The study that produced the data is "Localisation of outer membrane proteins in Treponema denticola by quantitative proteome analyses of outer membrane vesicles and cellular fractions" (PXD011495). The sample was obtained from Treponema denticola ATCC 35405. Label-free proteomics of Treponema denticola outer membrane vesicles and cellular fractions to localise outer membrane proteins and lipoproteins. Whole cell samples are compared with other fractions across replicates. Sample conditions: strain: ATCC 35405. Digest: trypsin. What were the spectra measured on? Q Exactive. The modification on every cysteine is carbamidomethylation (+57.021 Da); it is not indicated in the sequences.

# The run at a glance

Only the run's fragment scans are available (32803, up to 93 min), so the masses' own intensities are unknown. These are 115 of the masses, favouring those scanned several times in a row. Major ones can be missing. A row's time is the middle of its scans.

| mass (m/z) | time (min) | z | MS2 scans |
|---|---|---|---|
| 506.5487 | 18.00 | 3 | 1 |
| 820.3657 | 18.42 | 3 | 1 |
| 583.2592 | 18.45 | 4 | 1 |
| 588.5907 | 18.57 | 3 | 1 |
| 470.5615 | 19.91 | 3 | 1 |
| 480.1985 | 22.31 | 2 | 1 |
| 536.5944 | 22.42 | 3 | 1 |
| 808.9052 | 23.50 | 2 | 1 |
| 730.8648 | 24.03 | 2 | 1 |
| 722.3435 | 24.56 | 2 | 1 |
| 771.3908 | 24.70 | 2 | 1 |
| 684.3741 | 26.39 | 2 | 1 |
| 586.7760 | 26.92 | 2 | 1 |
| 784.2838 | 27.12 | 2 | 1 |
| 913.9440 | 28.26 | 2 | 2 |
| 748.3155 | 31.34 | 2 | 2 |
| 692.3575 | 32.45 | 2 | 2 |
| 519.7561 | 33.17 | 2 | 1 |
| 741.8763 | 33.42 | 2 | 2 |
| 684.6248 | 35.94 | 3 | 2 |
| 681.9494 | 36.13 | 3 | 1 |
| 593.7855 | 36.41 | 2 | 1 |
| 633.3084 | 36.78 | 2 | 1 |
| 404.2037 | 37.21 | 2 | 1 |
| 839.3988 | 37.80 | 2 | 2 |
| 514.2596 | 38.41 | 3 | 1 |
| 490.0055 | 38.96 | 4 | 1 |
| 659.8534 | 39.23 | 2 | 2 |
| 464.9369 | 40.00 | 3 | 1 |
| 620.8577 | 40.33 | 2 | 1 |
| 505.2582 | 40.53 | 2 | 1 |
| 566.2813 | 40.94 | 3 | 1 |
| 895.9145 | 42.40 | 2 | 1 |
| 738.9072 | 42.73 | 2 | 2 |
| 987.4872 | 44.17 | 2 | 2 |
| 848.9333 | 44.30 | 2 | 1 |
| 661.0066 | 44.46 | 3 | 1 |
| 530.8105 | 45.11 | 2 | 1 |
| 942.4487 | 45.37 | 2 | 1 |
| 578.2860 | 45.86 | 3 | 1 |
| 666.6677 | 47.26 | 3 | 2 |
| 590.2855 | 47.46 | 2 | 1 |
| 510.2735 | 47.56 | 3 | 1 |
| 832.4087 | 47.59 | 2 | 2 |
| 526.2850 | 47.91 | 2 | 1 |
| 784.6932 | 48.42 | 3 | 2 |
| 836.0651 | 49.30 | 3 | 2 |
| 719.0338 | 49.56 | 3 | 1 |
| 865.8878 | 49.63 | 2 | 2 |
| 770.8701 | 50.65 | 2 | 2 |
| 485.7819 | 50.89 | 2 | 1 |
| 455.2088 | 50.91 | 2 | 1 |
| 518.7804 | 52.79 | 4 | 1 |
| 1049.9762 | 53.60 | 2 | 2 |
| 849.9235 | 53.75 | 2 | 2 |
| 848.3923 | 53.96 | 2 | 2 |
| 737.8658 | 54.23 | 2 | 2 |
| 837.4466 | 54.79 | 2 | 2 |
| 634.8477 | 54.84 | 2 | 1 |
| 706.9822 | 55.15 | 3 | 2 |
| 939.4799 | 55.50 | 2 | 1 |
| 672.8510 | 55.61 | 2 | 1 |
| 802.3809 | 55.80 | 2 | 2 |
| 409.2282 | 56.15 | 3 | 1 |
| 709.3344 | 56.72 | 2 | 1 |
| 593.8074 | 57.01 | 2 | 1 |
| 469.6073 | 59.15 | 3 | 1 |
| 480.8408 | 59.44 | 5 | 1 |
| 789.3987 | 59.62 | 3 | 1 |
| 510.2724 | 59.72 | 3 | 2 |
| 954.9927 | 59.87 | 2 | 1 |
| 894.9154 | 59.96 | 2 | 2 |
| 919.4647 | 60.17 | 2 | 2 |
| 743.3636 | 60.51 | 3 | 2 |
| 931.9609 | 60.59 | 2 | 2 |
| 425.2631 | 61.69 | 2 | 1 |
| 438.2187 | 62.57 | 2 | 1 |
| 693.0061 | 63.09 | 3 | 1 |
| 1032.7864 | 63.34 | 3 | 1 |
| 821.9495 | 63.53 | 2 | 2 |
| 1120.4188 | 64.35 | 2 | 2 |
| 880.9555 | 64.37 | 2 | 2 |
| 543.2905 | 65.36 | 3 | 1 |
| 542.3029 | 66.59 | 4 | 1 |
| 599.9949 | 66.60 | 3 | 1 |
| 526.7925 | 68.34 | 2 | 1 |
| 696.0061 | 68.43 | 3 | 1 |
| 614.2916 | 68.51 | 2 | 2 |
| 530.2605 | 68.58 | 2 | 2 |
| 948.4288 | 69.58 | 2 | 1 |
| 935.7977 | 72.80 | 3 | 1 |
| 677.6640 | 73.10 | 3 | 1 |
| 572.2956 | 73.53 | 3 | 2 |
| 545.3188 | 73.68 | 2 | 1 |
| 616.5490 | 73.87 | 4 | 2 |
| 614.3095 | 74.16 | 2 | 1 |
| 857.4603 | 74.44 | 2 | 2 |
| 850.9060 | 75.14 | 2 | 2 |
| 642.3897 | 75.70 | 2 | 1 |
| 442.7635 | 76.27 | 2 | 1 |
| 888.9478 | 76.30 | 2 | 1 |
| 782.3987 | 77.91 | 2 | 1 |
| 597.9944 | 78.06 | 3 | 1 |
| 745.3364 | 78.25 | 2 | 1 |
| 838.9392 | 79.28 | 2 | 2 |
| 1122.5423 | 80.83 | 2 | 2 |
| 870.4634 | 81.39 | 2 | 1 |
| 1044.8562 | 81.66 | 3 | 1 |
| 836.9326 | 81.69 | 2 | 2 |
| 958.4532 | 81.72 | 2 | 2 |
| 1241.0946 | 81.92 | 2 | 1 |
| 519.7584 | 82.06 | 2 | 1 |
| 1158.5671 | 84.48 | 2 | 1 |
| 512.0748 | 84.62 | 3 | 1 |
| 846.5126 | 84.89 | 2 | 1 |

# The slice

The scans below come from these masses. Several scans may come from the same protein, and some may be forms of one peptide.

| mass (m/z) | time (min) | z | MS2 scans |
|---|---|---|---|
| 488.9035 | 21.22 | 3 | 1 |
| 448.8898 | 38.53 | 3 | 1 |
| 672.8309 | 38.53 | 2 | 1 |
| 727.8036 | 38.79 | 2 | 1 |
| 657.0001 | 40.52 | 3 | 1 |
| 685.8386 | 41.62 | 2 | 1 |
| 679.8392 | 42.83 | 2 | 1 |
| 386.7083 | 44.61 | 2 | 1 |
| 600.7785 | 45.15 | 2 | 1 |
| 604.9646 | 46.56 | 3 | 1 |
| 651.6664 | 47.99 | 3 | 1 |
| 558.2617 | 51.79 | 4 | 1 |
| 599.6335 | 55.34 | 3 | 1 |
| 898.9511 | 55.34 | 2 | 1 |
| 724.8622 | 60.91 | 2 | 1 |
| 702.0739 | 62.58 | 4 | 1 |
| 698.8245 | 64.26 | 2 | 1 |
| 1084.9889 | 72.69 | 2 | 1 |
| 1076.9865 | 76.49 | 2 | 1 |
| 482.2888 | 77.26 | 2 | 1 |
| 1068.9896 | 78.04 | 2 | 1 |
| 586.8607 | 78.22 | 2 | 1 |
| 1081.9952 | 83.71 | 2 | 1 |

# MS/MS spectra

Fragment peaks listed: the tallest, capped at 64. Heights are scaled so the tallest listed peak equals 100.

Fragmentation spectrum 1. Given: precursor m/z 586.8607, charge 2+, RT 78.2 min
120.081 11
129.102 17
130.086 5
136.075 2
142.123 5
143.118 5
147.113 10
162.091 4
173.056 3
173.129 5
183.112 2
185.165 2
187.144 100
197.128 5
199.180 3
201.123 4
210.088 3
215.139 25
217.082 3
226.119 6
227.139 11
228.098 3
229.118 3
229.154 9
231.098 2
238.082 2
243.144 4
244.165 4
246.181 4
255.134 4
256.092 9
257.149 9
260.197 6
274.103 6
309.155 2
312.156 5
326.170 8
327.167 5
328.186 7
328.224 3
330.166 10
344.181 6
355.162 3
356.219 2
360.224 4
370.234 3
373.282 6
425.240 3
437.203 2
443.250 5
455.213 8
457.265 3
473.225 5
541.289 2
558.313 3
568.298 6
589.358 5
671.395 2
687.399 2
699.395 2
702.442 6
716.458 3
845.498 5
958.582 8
Rank 1: none found

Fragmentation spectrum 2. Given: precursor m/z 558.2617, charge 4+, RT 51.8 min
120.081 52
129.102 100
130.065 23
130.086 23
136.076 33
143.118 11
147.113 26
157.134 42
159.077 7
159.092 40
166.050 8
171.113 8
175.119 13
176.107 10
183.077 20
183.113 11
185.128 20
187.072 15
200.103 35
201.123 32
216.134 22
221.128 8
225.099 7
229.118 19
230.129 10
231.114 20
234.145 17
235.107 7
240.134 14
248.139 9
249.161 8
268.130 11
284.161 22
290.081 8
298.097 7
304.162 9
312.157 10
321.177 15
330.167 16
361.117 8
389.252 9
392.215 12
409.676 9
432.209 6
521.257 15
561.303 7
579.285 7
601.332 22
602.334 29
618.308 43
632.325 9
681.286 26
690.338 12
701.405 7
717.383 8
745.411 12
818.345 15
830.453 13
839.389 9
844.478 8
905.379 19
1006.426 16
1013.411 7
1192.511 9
Rank 1: IAQFTSKDFWTSHCEASSK - high
Source protein: Lipoprotein (TDE_2211, Q73KK7)
Fragment matches: {"y1-H2O": 129.102, "Imm-F": 120.081, "a2": 157.134, "Imm-W": 159.092, "y6": 681.286, "y1": 147.113, "y1-NH3": 130.086, "y2-H2O": 216.134, "b2": 185.128, "y8": 905.379, "y2": 234.145, "y9": 1006.426, "y5": 521.257, "y7": 818.345, "y3": 321.177, "y4": 392.215, "y7^2": 409.676, "y10": 1192.511, "internal-CEA": 361.117, "b5": 561.303, "internal-TSKD": 432.209}

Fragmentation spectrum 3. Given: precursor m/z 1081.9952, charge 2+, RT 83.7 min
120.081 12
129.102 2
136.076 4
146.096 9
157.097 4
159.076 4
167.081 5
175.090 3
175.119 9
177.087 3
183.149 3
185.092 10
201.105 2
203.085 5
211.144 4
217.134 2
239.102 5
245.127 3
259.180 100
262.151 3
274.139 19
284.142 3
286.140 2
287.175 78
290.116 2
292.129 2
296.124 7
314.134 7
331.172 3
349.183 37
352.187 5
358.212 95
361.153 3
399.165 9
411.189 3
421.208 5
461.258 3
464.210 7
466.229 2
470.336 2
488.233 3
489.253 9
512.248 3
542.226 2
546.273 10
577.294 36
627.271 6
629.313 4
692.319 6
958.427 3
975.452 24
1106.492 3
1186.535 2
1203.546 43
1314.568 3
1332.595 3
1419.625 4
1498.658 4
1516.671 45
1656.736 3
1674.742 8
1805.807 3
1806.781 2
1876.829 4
Rank 1: (+26.02)-FLAMGTPSEPMPWDLDSSR - fairly high
Source protein: Lipoprotein (TDE_2211, Q73KK7)
Fragment matches: {"a2": 259.180, "b3": 358.212, "b2": 287.175, "y13": 1516.671, "y10": 1203.546, "y3": 349.183, "y5": 577.294, "y8": 975.452, "Imm-F": 120.081, "b5": 546.273, "internal-PS": 185.092, "a1": 146.096, "internal-PWD": 399.165, "y1": 175.119, "b4": 489.253, "y15": 1674.742, "internal-PSE-H2O": 296.124, "y4": 464.210, "internal-PSE": 314.134, "y6": 692.319, "internal-AM": 203.085, "internal-PS-H2O": 167.081, "y13-H2O": 1498.658, "b6-H2O": 629.313, "internal-PS-CO": 157.097, "y12": 1419.625, "internal-GT": 159.076, "y17": 1876.829, "y3-H2O": 331.172, "y2-NH3": 245.127, "y9": 1106.492, "internal-PW": 284.142, "y2": 262.151, "y8-NH3": 958.427, "internal-AM-CO": 175.090, "internal-PSEP": 411.189, "y11": 1332.595, "internal-AMGT": 361.153, "internal-PWDL": 512.248, "y15-H2O": 1656.736, "a4": 461.258, "y11-H2O": 1314.568, "internal-TPS": 286.140, "internal-MGT": 290.116, "internal-PSEPM": 542.226}

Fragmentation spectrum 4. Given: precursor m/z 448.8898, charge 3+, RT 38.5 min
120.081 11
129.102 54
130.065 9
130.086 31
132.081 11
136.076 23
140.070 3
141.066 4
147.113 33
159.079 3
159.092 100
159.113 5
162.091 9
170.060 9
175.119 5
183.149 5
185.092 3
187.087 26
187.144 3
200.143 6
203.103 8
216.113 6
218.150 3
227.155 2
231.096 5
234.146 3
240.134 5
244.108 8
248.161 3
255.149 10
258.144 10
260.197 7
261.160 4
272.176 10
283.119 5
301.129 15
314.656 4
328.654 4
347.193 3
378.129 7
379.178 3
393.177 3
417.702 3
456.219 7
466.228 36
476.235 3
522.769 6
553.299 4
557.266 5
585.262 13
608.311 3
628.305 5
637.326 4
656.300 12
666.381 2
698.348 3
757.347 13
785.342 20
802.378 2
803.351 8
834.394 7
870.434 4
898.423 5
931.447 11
Rank 1: GGWLPSRDEAEK - high
Source protein: Lipoprotein (TDE_2211, Q73KK7)
Fragment matches: {"Imm-W": 159.092, "y1-H2O": 129.102, "y8^2": 466.228, "y1": 147.113, "y1-NH3": 130.086, "b3": 301.129, "internal-PSRDE": 585.262, "internal-PSRDEA": 656.300, "y8": 931.447, "y2-H2O": 258.144, "internal-GW": 244.108, "internal-PSRD": 456.219, "y7": 834.394, "y9^2": 522.769, "internal-GW-CO": 216.113, "b3-H2O": 283.119, "y3": 347.193, "y7^2": 417.702, "y4": 476.235, "internal-PS": 185.092}

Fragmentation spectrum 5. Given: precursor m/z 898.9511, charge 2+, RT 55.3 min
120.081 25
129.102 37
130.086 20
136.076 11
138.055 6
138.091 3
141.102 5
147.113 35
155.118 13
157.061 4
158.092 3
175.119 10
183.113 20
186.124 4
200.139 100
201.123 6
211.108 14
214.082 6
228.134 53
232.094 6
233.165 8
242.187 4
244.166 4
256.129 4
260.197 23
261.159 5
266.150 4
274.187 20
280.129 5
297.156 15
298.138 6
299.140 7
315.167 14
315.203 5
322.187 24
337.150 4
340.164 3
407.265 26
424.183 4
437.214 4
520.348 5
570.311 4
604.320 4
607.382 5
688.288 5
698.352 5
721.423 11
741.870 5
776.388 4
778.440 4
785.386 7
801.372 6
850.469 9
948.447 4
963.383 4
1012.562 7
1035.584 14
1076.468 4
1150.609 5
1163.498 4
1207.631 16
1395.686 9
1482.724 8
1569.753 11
Rank 1: NLSSGMGDGKENSIFLK - fairly high
Source protein: Lipoprotein (TDE_2211, Q73KK7)
Fragment matches: {"a2": 200.139, "b2": 228.134, "y1-H2O": 129.102, "y1": 147.113, "y3": 407.265, "Imm-F": 120.081, "y2": 260.197, "y1-NH3": 130.086, "internal-LS-H2O": 183.113, "y11": 1207.631, "b3-H2O": 297.156, "y9": 1035.584, "b3": 315.167, "b2-NH3": 211.108, "y15": 1569.753, "y6": 721.423, "y13": 1395.686, "y7": 850.469, "y14": 1482.724, "internal-IF-CO": 233.165, "y15^2": 785.386, "internal-SSG-H2O": 214.082, "internal-LS": 201.123, "internal-SSG": 232.094, "b3-NH3": 298.138, "y5": 607.382, "y14^2": 741.870, "y13^2": 698.352, "y4": 520.348, "y10": 1150.609, "internal-IF": 261.159, "y2-H2O": 242.187, "internal-GK": 186.124, "b11": 1076.468, "y11^2": 604.320}

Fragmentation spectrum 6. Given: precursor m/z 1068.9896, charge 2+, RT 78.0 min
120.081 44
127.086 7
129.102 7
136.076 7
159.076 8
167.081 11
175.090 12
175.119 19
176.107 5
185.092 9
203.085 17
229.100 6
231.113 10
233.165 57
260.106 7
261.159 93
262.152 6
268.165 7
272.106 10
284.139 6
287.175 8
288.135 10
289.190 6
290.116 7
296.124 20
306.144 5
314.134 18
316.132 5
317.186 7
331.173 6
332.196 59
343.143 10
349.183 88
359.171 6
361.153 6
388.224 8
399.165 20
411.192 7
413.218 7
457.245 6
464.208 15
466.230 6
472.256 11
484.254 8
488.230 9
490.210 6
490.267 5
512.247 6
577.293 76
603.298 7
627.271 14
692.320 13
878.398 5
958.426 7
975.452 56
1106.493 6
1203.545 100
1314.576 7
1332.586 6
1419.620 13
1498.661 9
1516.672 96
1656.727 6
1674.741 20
Compared with scan 3, this peptide measures about 26.01 Da lighter. Shared peaks include that scan's y6, y8, y9, y10, y11, y12, y13 and y15. Moved by the same mass: scan 3's b2 to 261.159, b3 to 332.196.
Rank 1: FLAMGTPSEPMPWDLDSSR - high
Source protein: Lipoprotein (TDE_2211, Q73KK7)
Fragment matches: {"y10": 1203.545, "y13": 1516.672, "b2": 261.159, "y3": 349.183, "y5": 577.293, "b3": 332.196, "a2": 233.165, "y8": 975.452, "Imm-F": 120.081, "internal-PSE-H2O": 296.124, "internal-PWD": 399.165, "y15": 1674.741, "y1": 175.119, "internal-PSE": 314.134, "internal-AM": 203.085, "y4": 464.208, "y6": 692.320, "y12": 1419.620, "internal-AM-CO": 175.090, "internal-PS-H2O": 167.081, "internal-MGT-H2O": 272.106, "internal-PS": 185.092, "y13-H2O": 1498.661, "internal-GT": 159.076, "y8-NH3": 958.426, "b6-H2O": 603.298, "internal-MGT": 290.116, "internal-AMG": 260.106, "y11-H2O": 1314.576, "internal-AMGT": 361.153, "internal-PW": 284.139, "y2": 262.152, "y3-H2O": 331.173, "y9": 1106.493, "internal-PWDL": 512.247, "y15-H2O": 1656.727, "y11": 1332.586, "internal-PM": 229.100, "y7": 878.398}

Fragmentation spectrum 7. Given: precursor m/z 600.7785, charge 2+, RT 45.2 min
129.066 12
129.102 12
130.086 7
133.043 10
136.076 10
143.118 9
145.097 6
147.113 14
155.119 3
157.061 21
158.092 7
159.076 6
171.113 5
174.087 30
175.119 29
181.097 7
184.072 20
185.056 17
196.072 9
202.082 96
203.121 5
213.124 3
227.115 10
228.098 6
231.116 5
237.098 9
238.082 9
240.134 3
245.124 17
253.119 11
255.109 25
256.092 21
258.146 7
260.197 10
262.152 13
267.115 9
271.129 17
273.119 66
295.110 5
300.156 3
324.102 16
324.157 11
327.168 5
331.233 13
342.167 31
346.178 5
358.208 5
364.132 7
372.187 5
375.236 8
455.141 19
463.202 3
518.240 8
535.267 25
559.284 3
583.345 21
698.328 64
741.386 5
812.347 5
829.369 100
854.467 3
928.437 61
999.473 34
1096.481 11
Rank 1: NSAVMYCISR - high
Source protein: Lipoprotein (TDE_2211, Q73KK7)
Fragment matches: {"y6": 829.369, "b2": 202.082, "b3": 273.119, "y5": 698.328, "y7": 928.437, "y8": 999.473, "a2": 174.087, "y1": 175.119, "y4": 535.267, "b3-H2O": 255.109, "b3-NH3": 256.092, "b2-H2O": 184.072, "internal-MYC": 455.141, "a3": 245.124, "b2-NH3": 185.056, "internal-YC": 324.102, "y2": 262.152, "Imm-C(cam)": 133.043, "Imm-Y": 136.076, "internal-MY-CO": 267.115, "internal-AV-CO": 143.118, "y3": 375.236, "y4-NH3": 518.240, "y1-NH3": 158.092, "internal-SAV": 258.146, "internal-SA": 159.076, "internal-AV": 171.113, "y6-NH3": 812.347, "y3-NH3": 358.208, "internal-VM-CO": 203.121, "internal-VM": 231.116, "internal-MY": 295.110, "b4": 372.187, "internal-SAV-H2O": 240.134}

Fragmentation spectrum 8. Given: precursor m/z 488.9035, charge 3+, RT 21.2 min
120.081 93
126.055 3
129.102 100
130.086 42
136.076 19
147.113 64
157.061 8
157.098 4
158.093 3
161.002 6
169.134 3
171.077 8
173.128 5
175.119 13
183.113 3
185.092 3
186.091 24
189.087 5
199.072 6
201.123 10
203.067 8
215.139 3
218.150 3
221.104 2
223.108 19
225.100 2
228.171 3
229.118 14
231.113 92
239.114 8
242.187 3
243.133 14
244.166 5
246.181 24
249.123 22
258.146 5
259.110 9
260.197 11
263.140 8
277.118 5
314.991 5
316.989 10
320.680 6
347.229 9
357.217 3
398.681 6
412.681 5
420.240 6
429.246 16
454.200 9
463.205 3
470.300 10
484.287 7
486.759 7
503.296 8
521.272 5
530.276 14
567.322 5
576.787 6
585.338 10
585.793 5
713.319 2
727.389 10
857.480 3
Rank 1: EFESN(+0.98)GSKTHTVK - high
Source protein: Lipoprotein (TDE_2211, Q73KK7)
Fragment matches: {"y1-H2O": 129.102, "Imm-F": 120.081, "y1": 147.113, "y1-NH3": 130.086, "y2": 246.181, "a2": 249.123, "y8^2": 429.246, "y10^2": 530.276, "internal-TV": 201.123, "y5": 585.338, "b2-H2O": 259.110, "y3": 347.229, "internal-SN(+0.98)": 203.067, "internal-TH": 239.114, "y9^2": 486.759, "y4": 484.287, "y8-H2O^2": 420.240, "y11-H2O^2": 585.793, "internal-TV-CO": 173.128, "y10-H2O^2": 521.272, "y5-H2O": 567.322, "b2": 277.118, "internal-TV-H2O": 183.113, "y8": 857.480, "y6^2": 357.217, "y2-H2O": 228.171, "internal-TH-H2O": 221.104}

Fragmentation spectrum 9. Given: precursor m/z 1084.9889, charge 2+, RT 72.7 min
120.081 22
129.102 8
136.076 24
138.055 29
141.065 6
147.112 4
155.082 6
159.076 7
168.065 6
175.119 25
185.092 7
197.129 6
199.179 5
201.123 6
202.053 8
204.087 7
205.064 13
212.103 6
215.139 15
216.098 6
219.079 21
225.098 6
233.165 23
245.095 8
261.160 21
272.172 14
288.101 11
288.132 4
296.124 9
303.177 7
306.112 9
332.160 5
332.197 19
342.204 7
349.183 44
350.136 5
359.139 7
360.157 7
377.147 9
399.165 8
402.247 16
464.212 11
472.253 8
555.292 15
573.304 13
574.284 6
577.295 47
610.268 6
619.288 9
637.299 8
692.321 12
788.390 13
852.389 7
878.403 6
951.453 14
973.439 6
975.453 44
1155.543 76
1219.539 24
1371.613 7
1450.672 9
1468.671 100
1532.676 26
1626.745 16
Compared with scan 6, the neutral mass is about 32.00 Da heavier. Shared peaks include scan 6's b3, y1, y3, y4, y5, y6, y7 and y8.
Rank 1: FLAM(+15.99)GTPSEPM(+15.99)PWDLDSSR - high
Source protein: Lipoprotein (TDE_2211, Q73KK7)
Fragment matches: {"y13-CH4SO": 1468.671, "y10-CH4SO": 1155.543, "y5": 577.295, "y8": 975.453, "y3": 349.183, "y13": 1532.676, "y1": 175.119, "y10": 1219.539, "a2": 233.165, "Imm-F": 120.081, "b2": 261.160, "b3": 332.197, "y15-CH4SO": 1626.745, "b6-CH4SO": 573.304, "y6": 692.321, "internal-M(+15.99)GT-H2O": 288.101, "y4": 464.212, "b6-H2O": 619.288, "internal-M(+15.99)GT": 306.112, "internal-AM(+15.99)GT": 377.147, "b6": 637.299, "b5-CH4SO": 472.253, "internal-PWD": 399.165, "y12-CH4SO": 1371.613, "y7": 878.403, "y10^2": 610.268, "y3-NH3": 332.160}

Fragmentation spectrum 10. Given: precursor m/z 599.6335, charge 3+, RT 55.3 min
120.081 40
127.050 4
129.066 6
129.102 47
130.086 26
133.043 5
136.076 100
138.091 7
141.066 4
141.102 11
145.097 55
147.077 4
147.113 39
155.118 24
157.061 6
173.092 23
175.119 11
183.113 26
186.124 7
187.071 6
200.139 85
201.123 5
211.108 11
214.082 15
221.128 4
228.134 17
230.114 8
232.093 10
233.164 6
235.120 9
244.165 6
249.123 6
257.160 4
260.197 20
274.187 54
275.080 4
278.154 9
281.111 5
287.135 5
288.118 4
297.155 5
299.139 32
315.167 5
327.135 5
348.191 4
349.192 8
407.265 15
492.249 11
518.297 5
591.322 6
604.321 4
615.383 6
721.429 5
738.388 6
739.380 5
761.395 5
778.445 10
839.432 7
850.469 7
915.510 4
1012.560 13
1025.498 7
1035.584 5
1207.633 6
Same neutral mass as scan 5, at another charge and at about the same time. Recurring here: that scan's y1, y2, y3, y6, y7, y9, y11 and y11^2.
Rank 1: NLSSGMGDGKENSIFLK - high
Source protein: Lipoprotein (TDE_2211, Q73KK7)
Fragment matches: {"a2": 200.139, "y1-H2O": 129.102, "Imm-F": 120.081, "y1": 147.113, "y1-NH3": 130.086, "y2": 260.197, "b2": 228.134, "y3": 407.265, "internal-SSG-H2O": 214.082, "b2-NH3": 211.108, "internal-SSG": 232.093, "y7": 850.469, "y11": 1207.633, "b3": 315.167, "y6": 721.429, "b3-H2O": 297.155, "y9^2": 518.297, "y9": 1035.584, "y11^2": 604.321, "internal-SIF": 348.191}

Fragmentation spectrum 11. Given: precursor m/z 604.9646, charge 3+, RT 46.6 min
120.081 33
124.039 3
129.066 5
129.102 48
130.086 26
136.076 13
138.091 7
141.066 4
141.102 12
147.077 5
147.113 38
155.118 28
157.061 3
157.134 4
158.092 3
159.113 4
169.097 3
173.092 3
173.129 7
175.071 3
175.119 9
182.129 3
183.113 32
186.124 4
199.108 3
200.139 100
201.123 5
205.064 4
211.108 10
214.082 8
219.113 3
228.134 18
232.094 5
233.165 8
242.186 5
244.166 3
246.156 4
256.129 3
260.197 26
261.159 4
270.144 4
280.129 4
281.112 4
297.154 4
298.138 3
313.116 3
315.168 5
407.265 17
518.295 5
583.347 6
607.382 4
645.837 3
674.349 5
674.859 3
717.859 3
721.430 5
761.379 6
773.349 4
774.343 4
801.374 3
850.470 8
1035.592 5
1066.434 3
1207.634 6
Compared with scan 5, this peptide measures about 15.98 Da heavier. Shared peaks include scan 5's y1, y2, y3, y5, y6, y7, y9 and y11.
Rank 1: NLSSGM(+15.99)GDGKENSIFLK - high
Source protein: Lipoprotein (TDE_2211, Q73KK7)
Fragment matches: {"a2": 200.139, "y1-H2O": 129.102, "y1": 147.113, "Imm-F": 120.081, "internal-LS-H2O": 183.113, "y1-NH3": 130.086, "y2": 260.197, "b2": 228.134, "y3": 407.265, "b2-NH3": 211.108, "internal-IF-CO": 233.165, "internal-SSG-H2O": 214.082, "y7": 850.470, "internal-LS-CO": 173.129, "y11": 1207.634, "y2-H2O": 242.186, "internal-SSG": 232.094, "y9": 1035.592, "y9^2": 518.295, "internal-SS-CO": 147.077, "internal-LS": 201.123, "y6": 721.430, "b3": 315.168, "internal-GK": 186.124, "b3-H2O": 297.154, "internal-IF": 261.159, "internal-GM(+15.99)": 205.064, "y5": 607.382, "b3-NH3": 298.138, "internal-SS-H2O": 157.061, "internal-SS": 175.071}

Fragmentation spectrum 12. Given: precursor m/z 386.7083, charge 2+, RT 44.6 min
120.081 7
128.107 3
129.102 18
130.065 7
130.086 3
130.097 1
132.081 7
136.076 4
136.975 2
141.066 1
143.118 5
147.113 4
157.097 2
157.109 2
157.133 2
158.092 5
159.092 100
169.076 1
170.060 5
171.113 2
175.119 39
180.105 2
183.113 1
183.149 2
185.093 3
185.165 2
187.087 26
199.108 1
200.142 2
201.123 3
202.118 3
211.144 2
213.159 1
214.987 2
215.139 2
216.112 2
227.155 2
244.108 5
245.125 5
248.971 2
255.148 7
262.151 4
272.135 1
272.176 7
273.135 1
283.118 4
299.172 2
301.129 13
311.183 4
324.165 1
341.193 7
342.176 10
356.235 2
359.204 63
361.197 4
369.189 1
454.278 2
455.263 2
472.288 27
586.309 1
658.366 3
Against scan 4, the neutral mass is about 572.25 Da lighter. Recurring here: scan 4's b3. Shifted by that mass: scan 4's y7 to 262.151 (y2 here), y8 to 359.204 (y3 here).
Rank 1: GGWLPSR - high
Source protein: Lipoprotein (TDE_2211, Q73KK7)
Fragment matches: {"Imm-W": 159.092, "y3": 359.204, "y1": 175.119, "y4": 472.288, "b3": 301.129, "y3-NH3": 342.176, "y3-H2O": 341.193, "y1-NH3": 158.092, "internal-GW": 244.108, "y2-NH3": 245.125, "b3-H2O": 283.118, "y2": 262.151, "y5": 658.366, "internal-PS": 185.093, "internal-GW-CO": 216.112, "internal-LP-CO": 183.149, "internal-PS-CO": 157.097, "y4-H2O": 454.278, "y4-NH3": 455.263, "internal-LP": 211.144, "y1-H2O": 157.109, "a3": 273.135}

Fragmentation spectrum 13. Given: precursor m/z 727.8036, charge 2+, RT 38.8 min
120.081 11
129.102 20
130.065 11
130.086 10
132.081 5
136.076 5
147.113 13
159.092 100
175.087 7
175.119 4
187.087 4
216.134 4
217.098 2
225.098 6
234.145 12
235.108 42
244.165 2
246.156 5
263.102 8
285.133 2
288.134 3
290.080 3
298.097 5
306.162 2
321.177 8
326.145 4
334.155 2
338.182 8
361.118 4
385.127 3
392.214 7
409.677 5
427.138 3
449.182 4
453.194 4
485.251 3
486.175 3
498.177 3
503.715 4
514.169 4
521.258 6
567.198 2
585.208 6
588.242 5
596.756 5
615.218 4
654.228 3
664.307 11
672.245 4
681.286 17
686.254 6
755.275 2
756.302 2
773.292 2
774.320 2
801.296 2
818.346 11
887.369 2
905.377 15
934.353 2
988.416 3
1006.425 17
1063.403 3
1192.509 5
Relative to scan 2, the neutral mass is about 775.43 Da lighter. The peaks in common include scan 2's y4, y5, y6, y7, y7^2, y8, y9 and y10.
Rank 1: DFWTSHCEASSK - high
Source protein: Lipoprotein (TDE_2211, Q73KK7)
Fragment matches: {"Imm-W": 159.092, "a2": 235.108, "y1-H2O": 129.102, "y6": 681.286, "y9": 1006.425, "y8": 905.377, "y1": 147.113, "y2": 234.145, "y7": 818.346, "Imm-F": 120.081, "y1-NH3": 130.086, "b2": 263.102, "y3": 321.177, "y4": 392.214, "internal-SH": 225.098, "y5": 521.258, "y10": 1192.509, "internal-HC": 298.097, "y10-NH3^2": 588.242, "y10^2": 596.756, "y7^2": 409.677, "internal-CEA": 361.118, "y2-H2O": 216.134, "b3": 449.182, "y9^2": 503.715, "internal-SHCE": 514.169, "internal-TSH": 326.145, "y8^2": 453.194, "internal-TSHC": 486.175, "internal-HCEA": 498.177, "y9-H2O": 988.416, "internal-WT": 288.134, "internal-CE": 290.080, "internal-HCE": 427.138, "internal-SHC": 385.127, "b8": 1063.403, "y8-H2O": 887.369, "internal-FW-CO": 306.162, "b7": 934.353, "internal-FW": 334.155, "b6": 774.320}

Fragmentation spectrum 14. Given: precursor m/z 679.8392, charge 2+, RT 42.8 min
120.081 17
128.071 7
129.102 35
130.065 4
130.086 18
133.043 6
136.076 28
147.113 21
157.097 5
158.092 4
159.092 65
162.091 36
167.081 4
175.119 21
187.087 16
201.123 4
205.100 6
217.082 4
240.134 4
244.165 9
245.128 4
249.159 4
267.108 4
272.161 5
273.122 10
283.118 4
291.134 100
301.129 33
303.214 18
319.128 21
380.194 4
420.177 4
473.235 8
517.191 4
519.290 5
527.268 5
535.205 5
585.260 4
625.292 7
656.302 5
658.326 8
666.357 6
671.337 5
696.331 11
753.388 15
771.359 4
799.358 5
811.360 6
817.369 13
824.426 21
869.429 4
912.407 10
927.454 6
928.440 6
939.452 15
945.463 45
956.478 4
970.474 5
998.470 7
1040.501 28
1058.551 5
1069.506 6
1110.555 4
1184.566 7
Relative to scan 4, this peptide measures about 14.02 Da heavier. Shared peaks include scan 4's b3 and y1. Shifted by that mass, divided by the ion's charge: that scan's y8 to 945.463, y8^2 to 473.235.
Rank 1: GGWLPSRDEAE(+14.02)K - fairly high
Source protein: Lipoprotein (TDE_2211, Q73KK7)
Fragment matches: {"Imm-W": 159.092, "y8": 945.463, "y1-H2O": 129.102, "b3": 301.129, "y1": 147.113, "y1-NH3": 130.086, "y8^2": 473.235, "b9": 998.470, "b10": 1069.506, "y8-H2O": 927.454, "y8-NH3": 928.440, "a9": 970.474, "y9": 1058.551, "internal-PSRDEA": 656.302, "y2-H2O": 272.161, "internal-PSRDE": 585.260, "b3-H2O": 283.118, "b8": 869.429}

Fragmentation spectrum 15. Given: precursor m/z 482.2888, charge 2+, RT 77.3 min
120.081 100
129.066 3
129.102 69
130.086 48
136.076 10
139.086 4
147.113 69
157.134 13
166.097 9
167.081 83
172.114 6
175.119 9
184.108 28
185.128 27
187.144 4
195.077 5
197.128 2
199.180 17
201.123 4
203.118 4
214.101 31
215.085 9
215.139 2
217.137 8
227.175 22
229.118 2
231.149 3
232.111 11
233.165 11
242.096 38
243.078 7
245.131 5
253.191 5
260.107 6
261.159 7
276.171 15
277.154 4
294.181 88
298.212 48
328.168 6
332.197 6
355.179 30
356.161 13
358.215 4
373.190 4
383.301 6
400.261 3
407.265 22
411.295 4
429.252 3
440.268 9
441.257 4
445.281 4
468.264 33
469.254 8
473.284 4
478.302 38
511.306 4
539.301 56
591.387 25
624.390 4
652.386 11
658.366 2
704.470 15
Rank 1: QMLLALFK - high
Source protein: Methyltransferase domain-containing protein (TDE_1608, Q73MA1)
Fragment matches: {"Imm-F": 120.081, "y2": 294.181, "y1-H2O": 129.102, "y1": 147.113, "b5-H2O": 539.301, "y1-NH3": 130.086, "internal-LLA": 298.212, "b2-H2O": 242.096, "y4": 478.302, "b4-H2O": 468.264, "b3-H2O": 355.179, "internal-LA": 185.128, "y5": 591.387, "internal-LL": 227.175, "y3": 407.265, "internal-LL-CO": 199.180, "y2-H2O": 276.171, "y6": 704.470, "internal-LA-CO": 157.134, "b3-NH3": 356.161, "b6-H2O": 652.386, "a2": 232.111, "internal-LF-CO": 233.165, "internal-ML-CO": 217.137, "b2-NH3": 243.078, "internal-LF": 261.159, "internal-ALF": 332.197, "b2": 260.107, "internal-ML": 245.131, "precursor-H2O^2": 473.284, "internal-MLL": 358.215, "internal-LLAL": 411.295, "b3": 373.190, "internal-LALF": 445.281, "y2-NH3": 277.154, "internal-MLLA": 429.252}

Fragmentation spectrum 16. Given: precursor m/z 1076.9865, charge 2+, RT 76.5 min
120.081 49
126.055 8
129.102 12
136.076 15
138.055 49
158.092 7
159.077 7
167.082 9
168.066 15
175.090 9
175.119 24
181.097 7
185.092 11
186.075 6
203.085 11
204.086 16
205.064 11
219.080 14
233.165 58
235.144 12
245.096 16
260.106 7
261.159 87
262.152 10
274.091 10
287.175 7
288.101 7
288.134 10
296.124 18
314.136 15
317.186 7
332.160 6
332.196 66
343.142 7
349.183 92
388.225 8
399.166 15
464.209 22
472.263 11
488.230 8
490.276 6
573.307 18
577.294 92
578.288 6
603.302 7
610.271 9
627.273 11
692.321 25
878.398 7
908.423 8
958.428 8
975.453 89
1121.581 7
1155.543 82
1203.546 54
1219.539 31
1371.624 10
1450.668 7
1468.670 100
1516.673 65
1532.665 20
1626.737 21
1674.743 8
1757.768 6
Against scan 9, the neutral mass is about 16.00 Da lighter. Shared peaks include that scan's b3, y1, y3, y4, y5, y6, y7 and y8. Moved by the same mass: scan 9's y10 to 1203.546, y13 to 1516.673.
Rank 1: FLAM(+15.99)GTPSEPMPWDLDSSR - fairly high or FLAMGTPSEPM(+15.99)PWDLDSSR - very low
The site of the modification is ambiguous.
Source protein: Lipoprotein (TDE_2211, Q73KK7)
Fragment matches, assuming the first: {"y3": 349.183, "y5": 577.294, "y8": 975.453, "b2": 261.159, "b3": 332.196, "y13": 1516.673, "a2": 233.165, "y10": 1203.546, "Imm-F": 120.081, "y6": 692.321, "y1": 175.119, "y4": 464.209, "internal-PSE-H2O": 296.124, "internal-PSE": 314.136, "internal-PWD": 399.166, "internal-AM(+15.99)": 219.080, "internal-PWDLD": 627.273, "internal-PS": 185.092, "internal-M(+15.99)G": 205.064, "y2": 262.152, "internal-PS-H2O": 167.082, "y15": 1674.743, "y8-NH3": 958.428, "internal-GT": 159.077, "y7": 878.398, "y1-NH3": 158.092, "y3-NH3": 332.160, "y16-CH4SO": 1757.768}

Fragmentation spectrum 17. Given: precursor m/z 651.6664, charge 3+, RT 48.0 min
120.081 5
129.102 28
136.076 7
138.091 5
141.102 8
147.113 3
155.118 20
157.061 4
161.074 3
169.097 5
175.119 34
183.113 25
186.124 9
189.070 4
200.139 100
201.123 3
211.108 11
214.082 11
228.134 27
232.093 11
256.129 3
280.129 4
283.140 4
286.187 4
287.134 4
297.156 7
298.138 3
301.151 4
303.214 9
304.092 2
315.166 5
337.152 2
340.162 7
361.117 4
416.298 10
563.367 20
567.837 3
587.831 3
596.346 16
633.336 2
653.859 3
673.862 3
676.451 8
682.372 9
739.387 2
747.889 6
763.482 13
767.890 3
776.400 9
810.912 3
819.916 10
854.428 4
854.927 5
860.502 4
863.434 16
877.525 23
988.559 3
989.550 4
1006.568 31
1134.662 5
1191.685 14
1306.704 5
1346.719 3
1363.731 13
Relative to scan 5, this peptide measures about 156.09 Da heavier. Recurring here: that scan's b2 and b3. Shifted by that mass: that scan's y3 to 563.367 (y4 here), y4 to 676.451 (y5 here), y5 to 763.482 (y6 here), y6 to 877.525 (y7 here), y7 to 1006.568 (y8 here).
Rank 1: NLSSGMGDGKENSIFLKR - high
Source protein: Lipoprotein (TDE_2211, Q73KK7)
Fragment matches: {"a2": 200.139, "y1": 175.119, "y8": 1006.568, "b2": 228.134, "internal-LS-H2O": 183.113, "y7": 877.525, "y4": 563.367, "y10^2": 596.346, "y16^2": 863.434, "y10": 1191.685, "y6": 763.482, "y12": 1363.731, "b2-NH3": 211.108, "internal-SSG": 232.093, "internal-SSG-H2O": 214.082, "y15^2": 819.916, "y3": 416.298, "y14^2": 776.400, "internal-GK": 186.124, "y2": 303.214, "y12^2": 682.372, "y5": 676.451, "b3-H2O": 297.156, "y13^2": 747.889, "Imm-F": 120.081, "b3": 315.166, "y9": 1134.662, "y11": 1306.704, "y16-NH3^2": 854.927, "y8-NH3": 989.550, "internal-DGK": 301.151, "internal-GMGD": 361.117, "internal-GM": 189.070, "y16-H2O^2": 854.428, "y2-NH3": 286.187, "y7-NH3": 860.502, "y11^2": 653.859, "b3-NH3": 298.138, "internal-GM-CO": 161.074, "y10-NH3^2": 587.831, "y8-H2O": 988.559, "internal-LS": 201.123, "y9^2": 567.837, "y12-NH3^2": 673.862, "y15-H2O^2": 810.912, "y14-NH3^2": 767.890}

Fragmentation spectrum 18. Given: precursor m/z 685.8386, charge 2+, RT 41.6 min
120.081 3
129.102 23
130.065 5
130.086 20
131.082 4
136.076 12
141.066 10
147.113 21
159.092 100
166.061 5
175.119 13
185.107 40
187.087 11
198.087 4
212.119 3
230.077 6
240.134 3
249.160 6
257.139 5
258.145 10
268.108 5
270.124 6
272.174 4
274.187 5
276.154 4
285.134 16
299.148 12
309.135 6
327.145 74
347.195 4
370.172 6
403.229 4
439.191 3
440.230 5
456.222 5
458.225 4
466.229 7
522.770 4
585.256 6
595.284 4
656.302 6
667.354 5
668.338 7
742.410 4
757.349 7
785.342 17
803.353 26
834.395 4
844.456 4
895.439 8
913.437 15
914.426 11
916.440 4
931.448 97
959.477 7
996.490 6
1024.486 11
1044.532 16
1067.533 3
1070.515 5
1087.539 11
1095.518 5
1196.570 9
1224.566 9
Against scan 4, the neutral mass is about 26.02 Da heavier. Recurring here: that scan's y1, y3, y7, y8, y8^2 and y9^2. Moved by the same mass: that scan's b3 to 327.145.
Rank 1: (+26.02)-GGWLPSRDEAEK - medium
Source protein: Lipoprotein (TDE_2211, Q73KK7), if the peptide is right
Fragment matches: {"Imm-W": 159.092, "y8": 931.448, "b3": 327.145, "y1-H2O": 129.102, "y1": 147.113, "y1-NH3": 130.086, "y9": 1044.532, "y8-H2O": 913.437, "a3": 299.148, "b9": 1024.486, "y8-NH3": 914.426, "b2": 141.066, "y2-H2O": 258.145, "a11": 1196.570, "b11": 1224.566, "b8": 895.439, "y8^2": 466.229, "a9": 996.490, "internal-PSRDEA": 656.302, "b3-H2O": 309.135, "b4": 440.230, "b10": 1095.518, "internal-PSRD": 456.222, "y7": 834.395, "y2": 276.154, "y3": 347.195, "y4-H2O": 458.225, "y9^2": 522.770, "a10": 1067.533}

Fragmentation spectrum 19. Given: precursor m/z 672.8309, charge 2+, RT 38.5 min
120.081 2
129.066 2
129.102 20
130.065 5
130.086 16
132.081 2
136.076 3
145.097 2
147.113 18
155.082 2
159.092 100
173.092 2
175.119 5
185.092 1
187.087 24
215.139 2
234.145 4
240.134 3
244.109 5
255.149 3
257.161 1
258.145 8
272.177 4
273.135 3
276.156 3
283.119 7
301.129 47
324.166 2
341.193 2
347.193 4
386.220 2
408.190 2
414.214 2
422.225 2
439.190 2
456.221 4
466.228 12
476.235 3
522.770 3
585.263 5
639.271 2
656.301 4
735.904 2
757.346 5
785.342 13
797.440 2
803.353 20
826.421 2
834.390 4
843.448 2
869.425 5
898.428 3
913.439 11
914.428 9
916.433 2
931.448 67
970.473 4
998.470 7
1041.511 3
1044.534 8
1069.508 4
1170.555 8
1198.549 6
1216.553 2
Same neutral mass as scan 4, at another charge and at about the same time. Shared peaks include that scan's b3, y1, y3, y4, y7, y8, y8^2 and y9^2.
Rank 1: GGWLPSRDEAEK - high
Source protein: Lipoprotein (TDE_2211, Q73KK7)
Fragment matches: {"Imm-W": 159.092, "y8": 931.448, "b3": 301.129, "y1-H2O": 129.102, "y1": 147.113, "y1-NH3": 130.086, "y8^2": 466.228, "y8-H2O": 913.439, "y8-NH3": 914.428, "y9": 1044.534, "y2-H2O": 258.145, "a11": 1170.555, "b9": 998.470, "b3-H2O": 283.119, "b11": 1198.549, "internal-GW": 244.109, "internal-PSRDE": 585.263, "b8": 869.425, "internal-PSRDEA": 656.301, "a9": 970.473, "y7": 834.390, "b10": 1069.508, "internal-PSRD": 456.221, "y3": 347.193, "y9^2": 522.770, "a10": 1041.511, "a3": 273.135, "y2": 276.156, "y4": 476.235, "b4": 414.214, "internal-PSR": 341.193, "a4": 386.220, "internal-PS": 185.092}

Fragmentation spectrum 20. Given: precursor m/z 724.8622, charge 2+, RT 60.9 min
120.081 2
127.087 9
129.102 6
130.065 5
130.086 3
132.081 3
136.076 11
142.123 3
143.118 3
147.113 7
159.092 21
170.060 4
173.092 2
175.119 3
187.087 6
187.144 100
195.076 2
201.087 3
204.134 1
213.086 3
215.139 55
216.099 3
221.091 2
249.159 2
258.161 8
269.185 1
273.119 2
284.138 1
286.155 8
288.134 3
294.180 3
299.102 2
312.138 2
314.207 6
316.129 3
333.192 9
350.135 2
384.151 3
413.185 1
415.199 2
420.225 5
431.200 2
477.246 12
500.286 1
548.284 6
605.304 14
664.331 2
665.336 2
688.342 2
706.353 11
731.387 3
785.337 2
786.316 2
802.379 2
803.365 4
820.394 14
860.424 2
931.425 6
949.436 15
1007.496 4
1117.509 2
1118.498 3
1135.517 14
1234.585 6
Rank 1: TIVWENTGAGSWK - high
Source protein: Lipoprotein (TDE_2211, Q73KK7)
Fragment matches: {"a2": 187.144, "b2": 215.139, "Imm-W": 159.092, "y9": 949.436, "y8": 820.394, "y6": 605.304, "y10": 1135.517, "y4": 477.246, "y7": 706.353, "y2": 333.192, "internal-VW": 286.155, "internal-VW-CO": 258.161, "y1": 147.113, "y1-H2O": 129.102, "b3": 314.207, "y5": 548.284, "y9-H2O": 931.425, "y11": 1234.585, "y3": 420.225, "y8-NH3": 803.365, "internal-WE": 316.129, "y1-NH3": 130.086, "internal-NT": 216.099, "internal-WE-CO": 288.134, "y10-NH3": 1118.498, "y8-H2O": 802.379, "y12-H2O^2": 665.336, "y10-H2O": 1117.509, "y7-H2O": 688.342, "internal-NTG": 273.119, "internal-VWE": 415.199, "b4": 500.286}

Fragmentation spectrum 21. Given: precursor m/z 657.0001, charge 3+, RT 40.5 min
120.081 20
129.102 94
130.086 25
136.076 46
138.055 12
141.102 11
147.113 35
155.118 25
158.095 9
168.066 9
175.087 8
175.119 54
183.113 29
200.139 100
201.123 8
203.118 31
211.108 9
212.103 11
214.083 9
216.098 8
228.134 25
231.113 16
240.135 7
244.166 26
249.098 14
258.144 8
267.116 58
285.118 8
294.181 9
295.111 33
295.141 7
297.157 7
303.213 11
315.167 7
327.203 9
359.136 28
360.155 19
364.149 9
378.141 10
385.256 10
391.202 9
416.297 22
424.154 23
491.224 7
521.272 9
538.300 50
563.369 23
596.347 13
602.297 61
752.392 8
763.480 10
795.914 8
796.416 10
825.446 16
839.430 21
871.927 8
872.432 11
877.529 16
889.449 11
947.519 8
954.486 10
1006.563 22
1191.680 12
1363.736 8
Relative to scan 17, this peptide measures about 16.00 Da heavier. Recurring here: that scan's y3, y4, y6, y7, y8, y10, y10^2 and y12.
Rank 1: NLSSGM(+15.99)GDGKENSIFLKR - high
Source protein: Lipoprotein (TDE_2211, Q73KK7)
Fragment matches: {"a2": 200.139, "y1": 175.119, "b2": 228.134, "y4": 563.369, "y8": 1006.563, "y3": 416.297, "Imm-F": 120.081, "y7": 877.529, "y10^2": 596.347, "y10": 1191.680, "y2": 303.213, "y6": 763.480, "b2-NH3": 211.108, "y1-NH3": 158.095, "y12": 1363.736, "b3-H2O": 297.157, "b3": 315.167}

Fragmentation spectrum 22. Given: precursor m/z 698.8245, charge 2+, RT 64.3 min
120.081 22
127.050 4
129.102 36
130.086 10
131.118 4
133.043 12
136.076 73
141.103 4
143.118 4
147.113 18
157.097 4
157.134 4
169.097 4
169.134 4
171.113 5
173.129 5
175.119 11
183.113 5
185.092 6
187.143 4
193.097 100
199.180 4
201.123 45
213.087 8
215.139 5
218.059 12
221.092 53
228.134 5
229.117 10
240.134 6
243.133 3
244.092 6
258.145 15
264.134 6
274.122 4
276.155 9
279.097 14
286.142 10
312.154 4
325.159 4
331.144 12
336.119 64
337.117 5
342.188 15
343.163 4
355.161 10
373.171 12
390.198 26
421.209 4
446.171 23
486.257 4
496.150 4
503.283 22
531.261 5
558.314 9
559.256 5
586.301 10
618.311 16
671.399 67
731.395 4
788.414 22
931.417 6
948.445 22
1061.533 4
Rank 1: GYDICGLDLNEK - high
Source protein: Methyltransferase domain-containing protein (TDE_1608, Q73MA1)
Fragment matches: {"a2": 193.097, "Imm-Y": 136.076, "b3": 336.119, "b2": 221.092, "internal-DI-CO": 201.123, "y1-H2O": 129.102, "y3": 390.198, "internal-DICG": 446.171, "y7": 788.414, "y4": 503.283, "y8": 948.445, "y1": 147.113, "y5": 618.311, "y2-H2O": 258.145, "internal-YD": 279.097, "y3-NH3": 373.171, "internal-ICG": 331.144, "internal-CG": 218.059, "Imm-C(cam)": 133.043, "y1-NH3": 130.086, "internal-GLD": 286.142, "internal-DI": 229.117, "y2": 276.155, "y8-NH3": 931.417, "internal-NE": 244.092, "internal-LN": 228.134, "internal-GL": 171.113, "y6": 731.395, "y4-NH3": 486.257, "internal-GL-CO": 143.118, "y9": 1061.533, "internal-DLN": 343.163, "internal-IC": 274.122}

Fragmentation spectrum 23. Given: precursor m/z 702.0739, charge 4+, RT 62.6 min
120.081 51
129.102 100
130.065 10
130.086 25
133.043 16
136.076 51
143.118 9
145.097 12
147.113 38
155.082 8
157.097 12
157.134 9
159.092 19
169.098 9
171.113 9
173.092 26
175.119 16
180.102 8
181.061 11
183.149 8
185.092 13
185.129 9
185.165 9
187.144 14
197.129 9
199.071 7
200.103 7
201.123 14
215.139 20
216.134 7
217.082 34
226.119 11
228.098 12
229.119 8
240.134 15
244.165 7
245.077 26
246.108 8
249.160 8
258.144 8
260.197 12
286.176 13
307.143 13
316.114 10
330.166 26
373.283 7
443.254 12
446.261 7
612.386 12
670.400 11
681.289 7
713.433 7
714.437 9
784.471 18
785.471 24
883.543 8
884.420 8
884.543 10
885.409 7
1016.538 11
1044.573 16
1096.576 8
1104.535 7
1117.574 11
Rank 1: DEAEKIAQFTSKDFWTSHCEASSK selected as M+3 - low
Source protein: Lipoprotein (TDE_2211, Q73KK7), if the peptide is right
Fragment matches: {"y1-H2O": 129.102, "Imm-F": 120.081, "y1": 147.113, "a2": 217.082, "b2": 245.077, "y1-NH3": 130.086, "Imm-W": 159.092, "Imm-C(cam)": 133.043, "internal-ASS-H2O": 228.098, "b3": 316.114, "internal-ASS": 246.108, "y6": 681.289, "y2-H2O": 216.134}

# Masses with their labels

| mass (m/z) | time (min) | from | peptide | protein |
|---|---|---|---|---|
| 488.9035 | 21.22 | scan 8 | EFESN(+0.98)GSKTHTVK | Lipoprotein (Q73KK7) |
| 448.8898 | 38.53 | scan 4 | GGWLPSRDEAEK | Lipoprotein (Q73KK7) |
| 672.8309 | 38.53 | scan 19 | GGWLPSRDEAEK | Lipoprotein (Q73KK7) |
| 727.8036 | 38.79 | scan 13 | DFWTSHCEASSK | Lipoprotein (Q73KK7) |
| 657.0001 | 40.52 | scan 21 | NLSSGM(+15.99)GDGKENSIFLKR | Lipoprotein (Q73KK7) |
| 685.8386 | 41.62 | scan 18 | (+26.02)-GGWLPSRDEAEK (uncertain) | Lipoprotein (Q73KK7), if the peptide is right |
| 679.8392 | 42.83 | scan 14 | GGWLPSRDEAE(+14.02)K | Lipoprotein (Q73KK7) |
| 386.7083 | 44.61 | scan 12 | GGWLPSR | Lipoprotein (Q73KK7) |
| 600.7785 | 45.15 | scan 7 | NSAVMYCISR | Lipoprotein (Q73KK7) |
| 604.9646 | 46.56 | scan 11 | NLSSGM(+15.99)GDGKENSIFLK | Lipoprotein (Q73KK7) |
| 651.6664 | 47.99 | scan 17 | NLSSGMGDGKENSIFLKR | Lipoprotein (Q73KK7) |
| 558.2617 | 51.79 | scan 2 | IAQFTSKDFWTSHCEASSK | Lipoprotein (Q73KK7) |
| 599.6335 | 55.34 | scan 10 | NLSSGMGDGKENSIFLK | Lipoprotein (Q73KK7) |
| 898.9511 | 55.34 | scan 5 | NLSSGMGDGKENSIFLK | Lipoprotein (Q73KK7) |
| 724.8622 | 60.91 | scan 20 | TIVWENTGAGSWK | Lipoprotein (Q73KK7) |
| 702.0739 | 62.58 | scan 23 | DEAEKIAQFTSKDFWTSHCEASSK selected as M+3 (uncertain) | Lipoprotein (Q73KK7), if the peptide is right |
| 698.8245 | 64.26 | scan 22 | GYDICGLDLNEK | Methyltransferase domain-containing protein (Q73MA1) |
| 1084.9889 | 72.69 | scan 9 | FLAM(+15.99)GTPSEPM(+15.99)PWDLDSSR | Lipoprotein (Q73KK7) |
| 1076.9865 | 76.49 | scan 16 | FLAM(+15.99)GTPSEPMPWDLDSSR (site uncertain) | Lipoprotein (Q73KK7) |
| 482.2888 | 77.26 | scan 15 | QMLLALFK | Methyltransferase domain-containing protein (Q73MA1) |
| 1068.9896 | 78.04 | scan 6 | FLAMGTPSEPMPWDLDSSR | Lipoprotein (Q73KK7) |
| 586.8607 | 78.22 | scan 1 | unknown | - |
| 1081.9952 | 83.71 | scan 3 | (+26.02)-FLAMGTPSEPMPWDLDSSR | Lipoprotein (Q73KK7) |

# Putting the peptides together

- Scans 2, 3, 4, 5, 6, 7, 8, 9, 10, 11, 12, 13, 14, 16, 17, 19, 20 and 21: 10 peptides of Lipoprotein (TDE_2211, Q73KK7). These scans cover residues 52-83 and 89-160 of its 199 residues. Scans 18 and 23 may belong here too.
- Scans 15 and 22: 2 peptides of Methyltransferase domain-containing protein (TDE_1608, Q73MA1). These scans cover residues 53-64 and 201-208 of its 239 residues.